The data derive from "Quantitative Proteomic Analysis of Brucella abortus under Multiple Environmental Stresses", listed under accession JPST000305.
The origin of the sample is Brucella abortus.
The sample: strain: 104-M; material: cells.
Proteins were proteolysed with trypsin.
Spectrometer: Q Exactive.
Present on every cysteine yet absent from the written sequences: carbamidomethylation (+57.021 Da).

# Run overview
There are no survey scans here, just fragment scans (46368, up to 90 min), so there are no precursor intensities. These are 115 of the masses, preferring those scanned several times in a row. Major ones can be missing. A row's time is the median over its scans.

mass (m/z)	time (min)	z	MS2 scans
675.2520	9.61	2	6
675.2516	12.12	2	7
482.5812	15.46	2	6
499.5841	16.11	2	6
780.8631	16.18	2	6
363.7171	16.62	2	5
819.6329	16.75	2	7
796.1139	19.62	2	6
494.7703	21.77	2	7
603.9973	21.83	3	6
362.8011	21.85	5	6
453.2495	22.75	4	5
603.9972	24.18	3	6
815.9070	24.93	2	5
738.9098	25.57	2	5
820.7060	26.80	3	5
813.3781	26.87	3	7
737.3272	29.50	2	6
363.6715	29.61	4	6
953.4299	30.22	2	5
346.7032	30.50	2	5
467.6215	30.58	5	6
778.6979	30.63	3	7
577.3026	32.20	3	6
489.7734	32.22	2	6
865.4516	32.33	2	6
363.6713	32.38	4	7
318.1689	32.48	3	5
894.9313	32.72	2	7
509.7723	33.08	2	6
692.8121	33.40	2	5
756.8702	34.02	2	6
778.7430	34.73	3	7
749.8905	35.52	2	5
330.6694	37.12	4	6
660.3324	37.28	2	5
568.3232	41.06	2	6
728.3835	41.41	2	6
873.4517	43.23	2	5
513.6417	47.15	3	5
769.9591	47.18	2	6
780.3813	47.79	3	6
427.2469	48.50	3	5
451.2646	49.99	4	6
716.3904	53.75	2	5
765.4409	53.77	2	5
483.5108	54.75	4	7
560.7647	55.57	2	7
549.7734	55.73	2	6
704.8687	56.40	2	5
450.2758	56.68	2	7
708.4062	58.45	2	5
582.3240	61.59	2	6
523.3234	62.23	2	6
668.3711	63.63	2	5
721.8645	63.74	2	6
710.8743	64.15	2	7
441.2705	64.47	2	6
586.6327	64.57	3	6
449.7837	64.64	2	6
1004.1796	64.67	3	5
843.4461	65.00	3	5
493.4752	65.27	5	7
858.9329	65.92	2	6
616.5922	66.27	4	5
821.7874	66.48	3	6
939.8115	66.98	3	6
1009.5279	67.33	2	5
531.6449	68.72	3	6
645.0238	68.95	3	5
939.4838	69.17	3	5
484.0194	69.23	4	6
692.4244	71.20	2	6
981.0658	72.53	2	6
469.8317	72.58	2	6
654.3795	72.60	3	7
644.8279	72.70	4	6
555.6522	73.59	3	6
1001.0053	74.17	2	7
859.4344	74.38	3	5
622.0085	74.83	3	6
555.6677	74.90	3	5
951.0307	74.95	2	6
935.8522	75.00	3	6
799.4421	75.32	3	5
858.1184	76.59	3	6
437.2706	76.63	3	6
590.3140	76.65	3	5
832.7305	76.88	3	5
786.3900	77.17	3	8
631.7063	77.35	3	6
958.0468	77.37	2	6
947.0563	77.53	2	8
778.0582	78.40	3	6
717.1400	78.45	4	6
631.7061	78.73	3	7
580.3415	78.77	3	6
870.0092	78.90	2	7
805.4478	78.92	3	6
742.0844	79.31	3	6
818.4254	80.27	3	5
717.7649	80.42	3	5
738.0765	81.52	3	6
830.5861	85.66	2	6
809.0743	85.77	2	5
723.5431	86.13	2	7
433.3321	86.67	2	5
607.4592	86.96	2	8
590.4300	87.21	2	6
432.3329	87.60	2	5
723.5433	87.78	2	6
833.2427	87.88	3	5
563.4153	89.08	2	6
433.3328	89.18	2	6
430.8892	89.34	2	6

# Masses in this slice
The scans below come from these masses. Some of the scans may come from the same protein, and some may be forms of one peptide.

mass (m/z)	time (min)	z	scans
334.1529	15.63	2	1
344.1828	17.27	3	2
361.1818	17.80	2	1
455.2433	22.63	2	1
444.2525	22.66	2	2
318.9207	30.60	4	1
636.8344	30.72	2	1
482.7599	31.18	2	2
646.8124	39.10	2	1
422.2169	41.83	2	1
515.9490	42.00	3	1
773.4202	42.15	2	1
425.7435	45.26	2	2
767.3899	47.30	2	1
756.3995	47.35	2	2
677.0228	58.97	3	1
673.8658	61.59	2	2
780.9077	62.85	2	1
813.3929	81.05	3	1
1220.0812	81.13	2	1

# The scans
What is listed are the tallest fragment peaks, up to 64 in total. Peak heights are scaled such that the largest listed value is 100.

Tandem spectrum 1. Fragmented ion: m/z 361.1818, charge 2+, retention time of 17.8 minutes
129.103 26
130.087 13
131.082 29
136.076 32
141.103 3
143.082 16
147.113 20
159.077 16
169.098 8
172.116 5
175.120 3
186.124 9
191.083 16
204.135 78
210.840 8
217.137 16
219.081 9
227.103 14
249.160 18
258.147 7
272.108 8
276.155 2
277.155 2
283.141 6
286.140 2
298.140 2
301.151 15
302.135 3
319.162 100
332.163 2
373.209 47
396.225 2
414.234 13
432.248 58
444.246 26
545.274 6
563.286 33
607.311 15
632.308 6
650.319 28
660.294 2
First choice: ASMLN[+0.9840]GK (prob. 99%)
Peak assignments: y1-H2O 129.103; y1-NH3 130.087; a2 131.082; y1 147.113; b2 159.077; y2-H2O 186.124; y2 204.135; SM internal 219.081; b3-H2O 272.108; LN[+0.9840]G internal 286.140; y3-H2O 301.151; y3-NH3 302.135; y3 319.162; SML internal 332.163; y4-H2O 414.234; y4 432.248; y5 563.286; y6-H2O 632.308; y6 650.319

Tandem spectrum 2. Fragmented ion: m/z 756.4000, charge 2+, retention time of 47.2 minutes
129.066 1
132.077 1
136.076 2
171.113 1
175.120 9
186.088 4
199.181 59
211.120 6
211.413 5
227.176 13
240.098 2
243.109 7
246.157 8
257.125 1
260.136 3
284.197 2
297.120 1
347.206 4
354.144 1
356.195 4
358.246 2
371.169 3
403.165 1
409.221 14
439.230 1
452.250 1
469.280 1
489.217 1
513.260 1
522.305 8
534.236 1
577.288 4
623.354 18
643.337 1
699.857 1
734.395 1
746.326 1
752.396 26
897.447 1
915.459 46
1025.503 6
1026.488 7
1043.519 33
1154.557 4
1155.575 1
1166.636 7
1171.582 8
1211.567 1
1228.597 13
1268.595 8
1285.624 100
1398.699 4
First choice: LIGGQQYETLYAR (prob. 99%)
Peak assignments: immonium Y 136.076; IG internal 171.113; y1 175.120; GQ internal 186.088; a2 199.181; b2 227.176; GGQ internal 243.109; y2 246.157; QQ internal 257.125; b3 284.197; IGGQ internal 356.195; GGQQ internal 371.169; y3 409.221; b5-NH3 452.250; b5 469.280; y8-H2O++ 513.260; y4 522.305; y9-H2O++ 577.288; y5 623.354; y12++ 699.857; y6 752.396; y7-H2O 897.447; y7 915.459; y8-H2O 1025.503; y8-NH3 1026.488; y8 1043.519; y9-NH3 1154.557; y9 1171.582; y10-NH3 1211.567; y10 1228.597; y11-NH3 1268.595; y11 1285.624; y12 1398.699

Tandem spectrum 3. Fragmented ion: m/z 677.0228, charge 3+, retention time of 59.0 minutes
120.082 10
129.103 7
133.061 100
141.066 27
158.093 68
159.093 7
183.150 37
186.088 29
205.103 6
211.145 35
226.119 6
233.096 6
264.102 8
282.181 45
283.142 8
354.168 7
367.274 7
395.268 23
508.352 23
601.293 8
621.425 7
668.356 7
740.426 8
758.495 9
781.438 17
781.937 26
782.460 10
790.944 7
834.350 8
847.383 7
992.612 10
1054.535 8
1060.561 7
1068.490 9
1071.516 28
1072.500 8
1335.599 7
First choice: no peptide assigned

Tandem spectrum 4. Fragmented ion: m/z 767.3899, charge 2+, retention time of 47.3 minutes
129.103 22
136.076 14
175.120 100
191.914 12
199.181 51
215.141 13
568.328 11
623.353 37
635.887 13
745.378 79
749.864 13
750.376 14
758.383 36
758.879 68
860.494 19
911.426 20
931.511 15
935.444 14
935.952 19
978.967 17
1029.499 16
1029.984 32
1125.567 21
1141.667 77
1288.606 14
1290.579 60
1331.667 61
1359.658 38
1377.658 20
First choice: no reliable match

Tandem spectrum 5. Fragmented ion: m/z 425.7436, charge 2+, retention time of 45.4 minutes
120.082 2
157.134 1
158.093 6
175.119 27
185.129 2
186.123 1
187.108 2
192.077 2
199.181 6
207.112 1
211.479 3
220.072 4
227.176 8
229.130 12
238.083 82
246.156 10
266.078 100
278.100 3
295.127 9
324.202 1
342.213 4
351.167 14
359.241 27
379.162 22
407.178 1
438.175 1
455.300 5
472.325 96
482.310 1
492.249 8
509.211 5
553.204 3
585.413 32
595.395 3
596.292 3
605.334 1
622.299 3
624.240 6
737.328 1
First choice: FVTSGLAR (prob. 90%)
Peak assignments: immonium F 120.082; y1-NH3 158.093; y1 175.119; y2 246.156; y3-NH3 342.213; y3 359.241; b5 492.249; b6 605.334

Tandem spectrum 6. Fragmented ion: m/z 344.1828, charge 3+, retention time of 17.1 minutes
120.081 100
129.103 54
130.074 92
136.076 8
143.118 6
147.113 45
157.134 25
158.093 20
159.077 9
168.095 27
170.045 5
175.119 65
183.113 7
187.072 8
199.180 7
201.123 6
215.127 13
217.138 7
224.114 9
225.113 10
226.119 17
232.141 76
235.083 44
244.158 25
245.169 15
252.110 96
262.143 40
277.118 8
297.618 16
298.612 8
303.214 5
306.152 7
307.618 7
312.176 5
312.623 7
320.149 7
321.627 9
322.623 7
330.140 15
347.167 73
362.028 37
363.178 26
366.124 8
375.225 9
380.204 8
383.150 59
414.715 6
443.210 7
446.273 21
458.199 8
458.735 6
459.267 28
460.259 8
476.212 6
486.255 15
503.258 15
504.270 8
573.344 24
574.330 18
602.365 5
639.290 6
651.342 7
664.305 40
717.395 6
First choice: KNHFELDK (prob. 99%)
Peak assignments: immonium F 120.081; y1-H2O 129.103; y1 147.113; b2-NH3 226.119; y2 262.143; b5-NH3++ 320.149; b3-NH3 363.178; y3 375.225; b3 380.204; y7-NH3++ 443.210; y4-H2O 486.255; y4 504.270; b5-NH3 639.290; y5 651.342

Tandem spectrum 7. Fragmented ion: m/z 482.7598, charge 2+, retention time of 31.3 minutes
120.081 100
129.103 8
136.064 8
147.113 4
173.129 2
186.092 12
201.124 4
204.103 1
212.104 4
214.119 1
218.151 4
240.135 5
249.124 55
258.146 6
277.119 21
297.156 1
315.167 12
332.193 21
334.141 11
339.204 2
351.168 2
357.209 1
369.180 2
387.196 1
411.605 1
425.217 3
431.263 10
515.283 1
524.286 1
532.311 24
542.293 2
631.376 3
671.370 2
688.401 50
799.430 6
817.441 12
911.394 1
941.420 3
First choice: FEGVTVNAK (prob. 99%)
Peak assignments: immonium F 120.081; y1-H2O 129.103; y1 147.113; y2-NH3 201.124; VN internal 214.119; y2 218.151; a2 249.124; y5-NH3++ 258.146; b2 277.119; y3-NH3 315.167; y3 332.193; b3 334.141; y4 431.263; y5-NH3 515.283; y5 532.311; y6 631.376; y7-NH3 671.370; y7 688.401; y8-H2O 799.430; y8 817.441

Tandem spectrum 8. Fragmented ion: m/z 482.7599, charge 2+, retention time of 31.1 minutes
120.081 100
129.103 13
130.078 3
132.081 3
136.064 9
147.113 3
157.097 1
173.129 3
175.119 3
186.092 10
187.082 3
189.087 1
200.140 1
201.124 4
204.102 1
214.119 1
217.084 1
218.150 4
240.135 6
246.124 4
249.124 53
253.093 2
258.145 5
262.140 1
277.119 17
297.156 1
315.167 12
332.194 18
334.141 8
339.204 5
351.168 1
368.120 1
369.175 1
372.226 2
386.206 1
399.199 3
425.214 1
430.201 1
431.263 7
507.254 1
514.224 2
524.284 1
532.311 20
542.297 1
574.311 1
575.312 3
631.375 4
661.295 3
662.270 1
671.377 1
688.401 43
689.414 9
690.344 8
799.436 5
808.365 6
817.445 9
Same precursor as scan 7 and at about the same time. Shared peaks include scan 7's y1, y2, y3, y4, y5, y6, y7 and y8.
First choice: FEGVTVNAK (prob. 99%)
Peak assignments: immonium F 120.081; y1-H2O 129.103; y1 147.113; GV internal 157.097; y2-H2O 200.140; y2-NH3 201.124; VN internal 214.119; y2 218.150; a2 249.124; y5-NH3++ 258.145; b2 277.119; y3-NH3 315.167; y3 332.194; b3 334.141; TVNA internal 386.206; y4 431.263; y5 532.311; y6 631.375; y7-NH3 671.377; y7 688.401; y8-H2O 799.436; y8 817.445

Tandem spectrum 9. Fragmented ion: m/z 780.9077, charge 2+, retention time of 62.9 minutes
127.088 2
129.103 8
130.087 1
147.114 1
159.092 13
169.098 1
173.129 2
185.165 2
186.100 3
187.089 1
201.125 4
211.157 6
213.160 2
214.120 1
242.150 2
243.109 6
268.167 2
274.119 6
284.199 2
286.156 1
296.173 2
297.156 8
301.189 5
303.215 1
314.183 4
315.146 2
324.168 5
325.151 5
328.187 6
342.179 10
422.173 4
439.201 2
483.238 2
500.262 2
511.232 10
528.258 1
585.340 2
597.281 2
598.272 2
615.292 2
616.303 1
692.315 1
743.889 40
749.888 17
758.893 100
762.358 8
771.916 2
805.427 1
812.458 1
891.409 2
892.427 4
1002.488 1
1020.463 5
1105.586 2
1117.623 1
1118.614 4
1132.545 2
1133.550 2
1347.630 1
First choice: no reliable match

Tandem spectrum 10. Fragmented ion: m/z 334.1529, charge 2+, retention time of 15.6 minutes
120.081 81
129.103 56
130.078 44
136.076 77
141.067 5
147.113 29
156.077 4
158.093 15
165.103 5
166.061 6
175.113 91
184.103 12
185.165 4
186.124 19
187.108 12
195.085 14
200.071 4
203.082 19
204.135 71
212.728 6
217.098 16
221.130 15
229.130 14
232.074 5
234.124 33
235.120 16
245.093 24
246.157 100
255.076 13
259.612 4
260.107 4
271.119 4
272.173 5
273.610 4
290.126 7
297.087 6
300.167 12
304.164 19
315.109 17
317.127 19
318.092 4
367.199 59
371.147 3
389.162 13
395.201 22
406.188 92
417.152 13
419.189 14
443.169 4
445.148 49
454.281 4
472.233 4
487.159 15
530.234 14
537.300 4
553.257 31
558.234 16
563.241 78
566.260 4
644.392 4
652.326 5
First choice: no confident match

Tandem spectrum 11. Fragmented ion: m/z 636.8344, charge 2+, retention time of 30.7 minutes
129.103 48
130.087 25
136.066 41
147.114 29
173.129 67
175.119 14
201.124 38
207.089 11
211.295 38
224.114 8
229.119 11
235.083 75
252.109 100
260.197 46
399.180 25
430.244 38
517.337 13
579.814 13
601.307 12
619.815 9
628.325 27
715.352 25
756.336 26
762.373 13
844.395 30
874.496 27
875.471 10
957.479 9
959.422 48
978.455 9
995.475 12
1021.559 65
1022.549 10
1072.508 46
First choice: NHFELDKEIK (prob. 99%)
Peak assignments: y1-H2O 129.103; y1-NH3 130.087; y1 147.114; a2 224.114; LD internal 229.119; b2-NH3 235.083; b2 252.109; y2 260.197; b3 399.180; y4 517.337; y9++ 579.814; precursor-NH3++ 628.325; b6 756.336; y7 874.496; y8 1021.559
Further peaks fit a co-eluting peptide: SILDENGNPGTR (2+), giving y1 175.119; b2 201.124; y4 430.244; y6 601.307; y7 715.352; y8 844.395; y9 959.422; y10 1072.508

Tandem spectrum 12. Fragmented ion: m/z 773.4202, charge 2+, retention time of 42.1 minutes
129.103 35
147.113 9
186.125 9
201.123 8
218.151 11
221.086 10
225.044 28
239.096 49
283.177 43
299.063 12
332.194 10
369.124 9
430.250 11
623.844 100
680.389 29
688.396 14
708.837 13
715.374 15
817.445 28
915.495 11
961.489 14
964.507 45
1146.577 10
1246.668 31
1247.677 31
Compared with scan 8, the neutral mass is about 581.32 Da heavier. Shared peaks include that scan's y1, y2, y3, y7 and y8.
First choice: ADLPGKFEGVTVNAK (prob. 99%)
Peak assignments: y1-H2O 129.103; y1 147.113; GK internal 186.125; y2-NH3 201.123; y2 218.151; PGK internal 283.177; y3 332.194; y12++ 623.844; y13++ 680.389; y7 688.396; y8 817.445; y9 964.507; y12 1246.668; y12 isotope 1247.677

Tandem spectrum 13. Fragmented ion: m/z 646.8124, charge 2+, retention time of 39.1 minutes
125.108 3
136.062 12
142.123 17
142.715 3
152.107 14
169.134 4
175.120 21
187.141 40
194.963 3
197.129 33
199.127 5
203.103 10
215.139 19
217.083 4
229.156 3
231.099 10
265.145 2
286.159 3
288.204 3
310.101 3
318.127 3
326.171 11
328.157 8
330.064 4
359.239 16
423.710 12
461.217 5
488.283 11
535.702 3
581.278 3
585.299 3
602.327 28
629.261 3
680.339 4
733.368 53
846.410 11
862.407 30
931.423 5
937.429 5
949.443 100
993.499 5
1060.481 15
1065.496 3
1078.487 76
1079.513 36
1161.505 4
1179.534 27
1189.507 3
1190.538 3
First choice: LTESEMNEALR (prob. 99%)
Peak assignments: y1 175.120; b2-H2O 197.129; TE-CO internal 203.103; b2 215.139; ES internal 217.083; TE internal 231.099; y2 288.204; b3-H2O 326.171; y3 359.239; y4 488.283; y5-NH3 585.299; y5 602.327; y6 733.368; y7 862.407; y8-H2O 931.423; y8 949.443; y9-H2O 1060.481; y9 1078.487; y10 1179.534

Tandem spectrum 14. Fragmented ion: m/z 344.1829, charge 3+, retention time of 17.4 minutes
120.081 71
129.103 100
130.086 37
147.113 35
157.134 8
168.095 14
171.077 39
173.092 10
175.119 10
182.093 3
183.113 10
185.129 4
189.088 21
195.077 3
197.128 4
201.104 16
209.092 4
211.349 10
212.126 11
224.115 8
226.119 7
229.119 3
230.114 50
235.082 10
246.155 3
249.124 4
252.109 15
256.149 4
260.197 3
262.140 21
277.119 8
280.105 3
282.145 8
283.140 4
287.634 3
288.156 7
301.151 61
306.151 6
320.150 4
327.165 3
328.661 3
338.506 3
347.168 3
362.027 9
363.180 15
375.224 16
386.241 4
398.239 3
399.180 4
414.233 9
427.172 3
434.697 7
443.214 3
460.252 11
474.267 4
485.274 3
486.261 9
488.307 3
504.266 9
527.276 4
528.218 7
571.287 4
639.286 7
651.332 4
The same precursor as scan 6 and at about the same time. The peaks in common include that scan's y1, y2, y3, y4 and y5.
First choice: KNHFELDK (prob. 99%)
Peak assignments: immonium F 120.081; y1-H2O 129.103; y1-NH3 130.086; y1 147.113; b3-NH3++ 182.093; b2-NH3 226.119; y2 262.140; b5-NH3++ 320.150; b5++ 328.661; precursor-NH3+++ 338.506; b3-NH3 363.180; y3 375.224; NHF internal 399.180; y7-NH3++ 443.214; y4-H2O 486.261; y4 504.266; b4 527.276; NHFE internal 528.218; b5-NH3 639.286; y5 651.332

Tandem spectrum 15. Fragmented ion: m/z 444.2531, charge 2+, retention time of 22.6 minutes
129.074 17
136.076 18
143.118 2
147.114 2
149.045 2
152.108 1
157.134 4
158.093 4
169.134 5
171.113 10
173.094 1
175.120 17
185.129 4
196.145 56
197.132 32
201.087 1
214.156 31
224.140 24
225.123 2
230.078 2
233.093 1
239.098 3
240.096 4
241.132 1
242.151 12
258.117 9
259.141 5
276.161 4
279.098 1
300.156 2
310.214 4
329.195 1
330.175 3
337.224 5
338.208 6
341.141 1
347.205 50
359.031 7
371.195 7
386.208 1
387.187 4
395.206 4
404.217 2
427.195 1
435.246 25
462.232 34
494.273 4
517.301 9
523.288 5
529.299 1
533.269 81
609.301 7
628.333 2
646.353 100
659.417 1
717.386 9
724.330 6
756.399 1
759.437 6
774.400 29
First choice: QIIADATR (prob. 99%)
Peak assignments: IA-CO internal 157.134; y1-NH3 158.093; AT internal 173.094; y1 175.120; IA internal 185.129; a2 214.156; b2-H2O 224.140; b2-NH3 225.123; b2 242.151; y2-NH3 259.141; IAD internal 300.156; y3-H2O 329.195; y3-NH3 330.175; b3-H2O 337.224; b3-NH3 338.208; y3 347.205; IADA internal 371.195; precursor-H2O++ 435.246; y4 462.232; b5-H2O 523.288; y5 533.269; y6 646.353; y7 759.437

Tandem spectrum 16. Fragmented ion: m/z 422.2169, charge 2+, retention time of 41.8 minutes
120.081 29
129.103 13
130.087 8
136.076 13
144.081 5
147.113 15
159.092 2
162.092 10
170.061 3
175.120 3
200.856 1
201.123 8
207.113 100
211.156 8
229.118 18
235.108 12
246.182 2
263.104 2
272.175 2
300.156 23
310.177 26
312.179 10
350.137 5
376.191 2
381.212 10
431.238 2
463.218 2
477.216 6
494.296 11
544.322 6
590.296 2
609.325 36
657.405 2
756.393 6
First choice: SFDLAYK (prob. 99%)
Peak assignments: immonium F 120.081; y1-H2O 129.103; y1-NH3 130.087; immonium Y 136.076; y1 147.113; DL-CO internal 201.123; a2 207.113; DL internal 229.118; b2 235.108; FD internal 263.104; DLA internal 300.156; y2 310.177; b3 350.137; y3 381.212; b4 463.218; y4 494.296; y5 609.325; y6 756.393

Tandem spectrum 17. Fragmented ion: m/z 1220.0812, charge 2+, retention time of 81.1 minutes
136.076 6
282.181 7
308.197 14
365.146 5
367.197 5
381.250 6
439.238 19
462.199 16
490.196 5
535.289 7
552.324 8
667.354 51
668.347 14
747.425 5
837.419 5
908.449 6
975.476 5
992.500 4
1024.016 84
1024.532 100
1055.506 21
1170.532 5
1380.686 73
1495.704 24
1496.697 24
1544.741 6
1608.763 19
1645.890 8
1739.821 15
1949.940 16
First choice: N[+0.9840]GGYPPLMIDPIDFAQMFQQR (prob. 90%)
Peak assignments: immonium Y 136.076; PPL internal 308.197; PPLM internal 439.238; a5 462.199; b5 490.196; PPLMI internal 552.324; PPLMID internal 667.354; y6 837.419; y7 908.449; y16++ 975.476; y17++ 1024.016; y8 1055.506; y9 1170.532; y11 1380.686; y12 1495.704; y12 isotope 1496.697; y13 1608.763; y14 1739.821; y16 1949.940

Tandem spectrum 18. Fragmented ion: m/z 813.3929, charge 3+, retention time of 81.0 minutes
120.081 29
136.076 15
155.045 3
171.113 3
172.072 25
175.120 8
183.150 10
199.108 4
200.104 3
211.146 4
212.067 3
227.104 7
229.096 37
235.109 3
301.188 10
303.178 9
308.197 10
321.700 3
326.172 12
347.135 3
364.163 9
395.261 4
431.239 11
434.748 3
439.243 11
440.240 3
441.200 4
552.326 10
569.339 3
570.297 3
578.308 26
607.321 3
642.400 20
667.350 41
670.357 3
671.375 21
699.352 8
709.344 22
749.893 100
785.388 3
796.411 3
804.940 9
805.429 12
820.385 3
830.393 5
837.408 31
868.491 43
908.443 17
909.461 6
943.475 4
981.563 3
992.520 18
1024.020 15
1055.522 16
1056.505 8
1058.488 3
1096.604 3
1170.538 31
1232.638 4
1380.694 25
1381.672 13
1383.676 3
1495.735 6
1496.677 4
Against scan 17, the neutral mass is about 0.99 Da lighter. Shared peaks include that scan's y6, y7, y8, y9, y11, y12 and y17++.
First choice: NGGYPPLMIDPIDFAQMFQQR (prob. 99%)
Peak assignments: immonium F 120.081; immonium Y 136.076; b2-NH3 155.045; b2 172.072; y1 175.120; PL-CO internal 183.150; AQ internal 200.104; PL internal 211.146; b3-NH3 212.067; b3 229.096; y2 303.178; PPL internal 308.197; IDP internal 326.172; y3 431.239; PPLM internal 439.243; DPID internal 441.200; PPLMI internal 552.326; PLMID internal 570.297; y4 578.308; PPLMID internal 667.350; b7 699.352; y5 709.344; y6-NH3 820.385; b8 830.393; y6 837.408; y7 908.443; b9 943.475; y17++ 1024.020; y8 1055.522; b10 1058.488; y9 1170.538; y11 1380.694; b13 1383.676; y12 1495.735

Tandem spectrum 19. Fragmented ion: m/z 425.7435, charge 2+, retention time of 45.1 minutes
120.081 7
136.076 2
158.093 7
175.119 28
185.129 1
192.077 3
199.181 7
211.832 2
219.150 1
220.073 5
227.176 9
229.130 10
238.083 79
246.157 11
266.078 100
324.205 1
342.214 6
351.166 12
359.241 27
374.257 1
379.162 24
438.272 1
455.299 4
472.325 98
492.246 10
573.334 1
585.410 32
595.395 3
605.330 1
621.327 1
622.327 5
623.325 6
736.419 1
The same precursor as scan 5 and at about the same time. Shared peaks include scan 5's b5, b6, y1, y2 and y3.
First choice: FVTSGLAR (prob. 90%)
Peak assignments: immonium F 120.081; y1-NH3 158.093; y1 175.119; a2 219.150; y2 246.157; y3-NH3 342.214; y3 359.241; b5 492.246; b6 605.330

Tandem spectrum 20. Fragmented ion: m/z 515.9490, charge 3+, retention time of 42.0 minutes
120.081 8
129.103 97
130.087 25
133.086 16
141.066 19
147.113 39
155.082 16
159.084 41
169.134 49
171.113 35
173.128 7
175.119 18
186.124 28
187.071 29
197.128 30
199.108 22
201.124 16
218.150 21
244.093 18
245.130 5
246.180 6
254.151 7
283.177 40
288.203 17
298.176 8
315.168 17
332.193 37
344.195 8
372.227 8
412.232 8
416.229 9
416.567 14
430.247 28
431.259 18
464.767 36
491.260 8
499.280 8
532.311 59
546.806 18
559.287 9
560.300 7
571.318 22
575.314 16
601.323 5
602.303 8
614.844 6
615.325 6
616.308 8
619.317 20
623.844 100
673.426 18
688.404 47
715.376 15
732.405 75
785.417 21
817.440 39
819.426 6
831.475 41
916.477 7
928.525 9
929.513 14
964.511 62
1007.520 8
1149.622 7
Same neutral mass as scan 12, in a different charge state and at about the same time. Shared peaks include scan 12's y1, y2, y3, y7, y8, y9 and y12++.
First choice: ADLPGKFEGVTVNAK (prob. 99%)
Peak assignments: immonium F 120.081; y1-H2O 129.103; y1-NH3 130.087; y1 147.113; b2 187.071; y2-NH3 201.124; y2 218.150; PGK internal 283.177; y3-NH3 315.168; y3 332.193; y12+++ 416.229; PGKF internal 430.247; y4 431.259; y5 532.311; y10++ 546.806; PGKFE internal 559.287; y11++ 575.314; y12-H2O++ 614.844; y12-NH3++ 615.325; PGKFEG internal 616.308; y12++ 623.844; y7 688.404; y8 817.440; y9 964.511; y11 1149.622

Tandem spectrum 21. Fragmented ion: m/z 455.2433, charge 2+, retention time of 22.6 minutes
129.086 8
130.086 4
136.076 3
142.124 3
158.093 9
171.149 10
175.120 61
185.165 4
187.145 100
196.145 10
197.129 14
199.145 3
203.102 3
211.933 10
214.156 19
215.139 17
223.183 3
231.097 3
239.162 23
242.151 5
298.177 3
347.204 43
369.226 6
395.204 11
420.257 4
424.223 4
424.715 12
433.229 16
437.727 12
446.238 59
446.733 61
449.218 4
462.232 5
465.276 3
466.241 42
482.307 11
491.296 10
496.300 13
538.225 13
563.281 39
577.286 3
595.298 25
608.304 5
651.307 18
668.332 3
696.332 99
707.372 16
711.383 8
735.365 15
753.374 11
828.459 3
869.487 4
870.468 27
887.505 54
First choice: no confident match

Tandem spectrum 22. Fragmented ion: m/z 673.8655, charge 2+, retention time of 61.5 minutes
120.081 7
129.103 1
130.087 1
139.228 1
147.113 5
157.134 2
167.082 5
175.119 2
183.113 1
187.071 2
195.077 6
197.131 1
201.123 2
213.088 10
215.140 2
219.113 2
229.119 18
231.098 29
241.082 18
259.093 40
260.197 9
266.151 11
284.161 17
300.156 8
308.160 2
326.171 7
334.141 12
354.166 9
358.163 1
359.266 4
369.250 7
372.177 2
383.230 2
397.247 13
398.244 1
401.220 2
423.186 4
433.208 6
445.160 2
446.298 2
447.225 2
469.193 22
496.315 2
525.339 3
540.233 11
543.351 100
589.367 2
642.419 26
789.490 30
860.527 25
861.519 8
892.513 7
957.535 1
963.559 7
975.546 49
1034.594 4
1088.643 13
First choice: EEIDAFVPSVIK (prob. 99%)
Peak assignments: immonium F 120.081; y1-H2O 129.103; y1-NH3 130.087; y1 147.113; DA internal 187.071; VP internal 197.131; ID-CO internal 201.123; AF internal 219.113; ID internal 229.119; a2 231.098; b2-H2O 241.082; b2 259.093; y2 260.197; VPS-H2O internal 266.151; VPS internal 284.161; IDA internal 300.156; DAF internal 334.141; b3-H2O 354.166; EID internal 358.163; y3 359.266; b3 372.177; VPSV internal 383.230; PSVI internal 397.247; DAFV internal 433.208; y4 446.298; IDAF internal 447.225; b4-H2O 469.193; y5-H2O 525.339; b5-H2O 540.233; y5 543.351; y6 642.419; y7 789.490; y8 860.527; y9-H2O 957.535; y9 975.546; y10 1088.643

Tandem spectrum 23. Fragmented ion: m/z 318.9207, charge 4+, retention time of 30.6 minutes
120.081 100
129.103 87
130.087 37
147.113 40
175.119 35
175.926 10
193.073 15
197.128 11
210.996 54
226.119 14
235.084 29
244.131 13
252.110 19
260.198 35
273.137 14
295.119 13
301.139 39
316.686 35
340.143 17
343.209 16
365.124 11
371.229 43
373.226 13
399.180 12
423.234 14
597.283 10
The same neutral mass as scan 11, at another charge and at about the same time. Recurring here: scan 11's b2, b3, y1 and y2.
First choice: NHFELDKEIK (prob. 99%)
Peak assignments: immonium F 120.081; y1-H2O 129.103; y1-NH3 130.087; y1 147.113; b2-NH3 235.084; DK internal 244.131; b2 252.110; y2 260.198; y5++ 316.686; y3-H2O 371.229; y6++ 373.226; b3 399.180

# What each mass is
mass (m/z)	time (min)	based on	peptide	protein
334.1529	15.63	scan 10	unknown	-
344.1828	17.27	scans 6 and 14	KNHFELDK	Sugar ABC transporter, periplasmic sugar-binding protein (Q57FE7)
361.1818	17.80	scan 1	ASMLN[+0.9840]GK	Sugar ABC transporter, periplasmic sugar-binding protein (Q57FE7)
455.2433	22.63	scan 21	unknown	-
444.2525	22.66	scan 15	QIIADATR	secB
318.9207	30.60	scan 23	NHFELDKEIK	Sugar ABC transporter, periplasmic sugar-binding protein (Q57FE7)
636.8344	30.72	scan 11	NHFELDKEIK	Sugar ABC transporter, periplasmic sugar-binding protein (Q57FE7)
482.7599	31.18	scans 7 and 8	FEGVTVNAK	Sugar ABC transporter, periplasmic sugar-binding protein (Q57FE7)
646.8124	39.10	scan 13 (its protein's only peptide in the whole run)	LTESEMNEALR	BruAb1_0080 (rests on one peptide)
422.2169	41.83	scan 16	SFDLAYK	DUF3108 domain-containing protein (Q57AP1)
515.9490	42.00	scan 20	ADLPGKFEGVTVNAK	Sugar ABC transporter, periplasmic sugar-binding protein (Q57FE7)
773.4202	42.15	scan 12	ADLPGKFEGVTVNAK	Sugar ABC transporter, periplasmic sugar-binding protein (Q57FE7)
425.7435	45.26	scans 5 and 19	FVTSGLAR	DUF3108 domain-containing protein (Q57AP1)
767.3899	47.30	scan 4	unknown	-
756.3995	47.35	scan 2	LIGGQQYETLYAR	Sugar ABC transporter, periplasmic sugar-binding protein (Q57FE7)
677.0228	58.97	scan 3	unknown	-
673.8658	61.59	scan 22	EEIDAFVPSVIK	Sugar ABC transporter, periplasmic sugar-binding protein (Q57FE7)
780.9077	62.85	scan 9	unknown	-
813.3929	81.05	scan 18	NGGYPPLMIDPIDFAQMFQQR	secB
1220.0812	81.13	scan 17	N[+0.9840]GGYPPLMIDPIDFAQMFQQR	secB

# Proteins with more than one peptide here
- Scans 1, 2, 6, 7, 8, 11, 12, 14, 20, 22 and 23: 7 peptides of Sugar ABC transporter, periplasmic sugar-binding protein (BruAb1_0230, Q57FE7). These scans cover residues 25-52, 70-80 and 117-135 of its 439 residues.
- Scans 5, 16 and 19: 2 peptides of DUF3108 domain-containing protein (BruAb1_1991, Q57AP1). These scans cover residues 72-79 and 103-109 of its 271 residues.
- Scans 15, 17 and 18: 2 peptides of Protein-export protein SecB (secB, P0C125). These scans cover residues 123-151 of its 163 residues.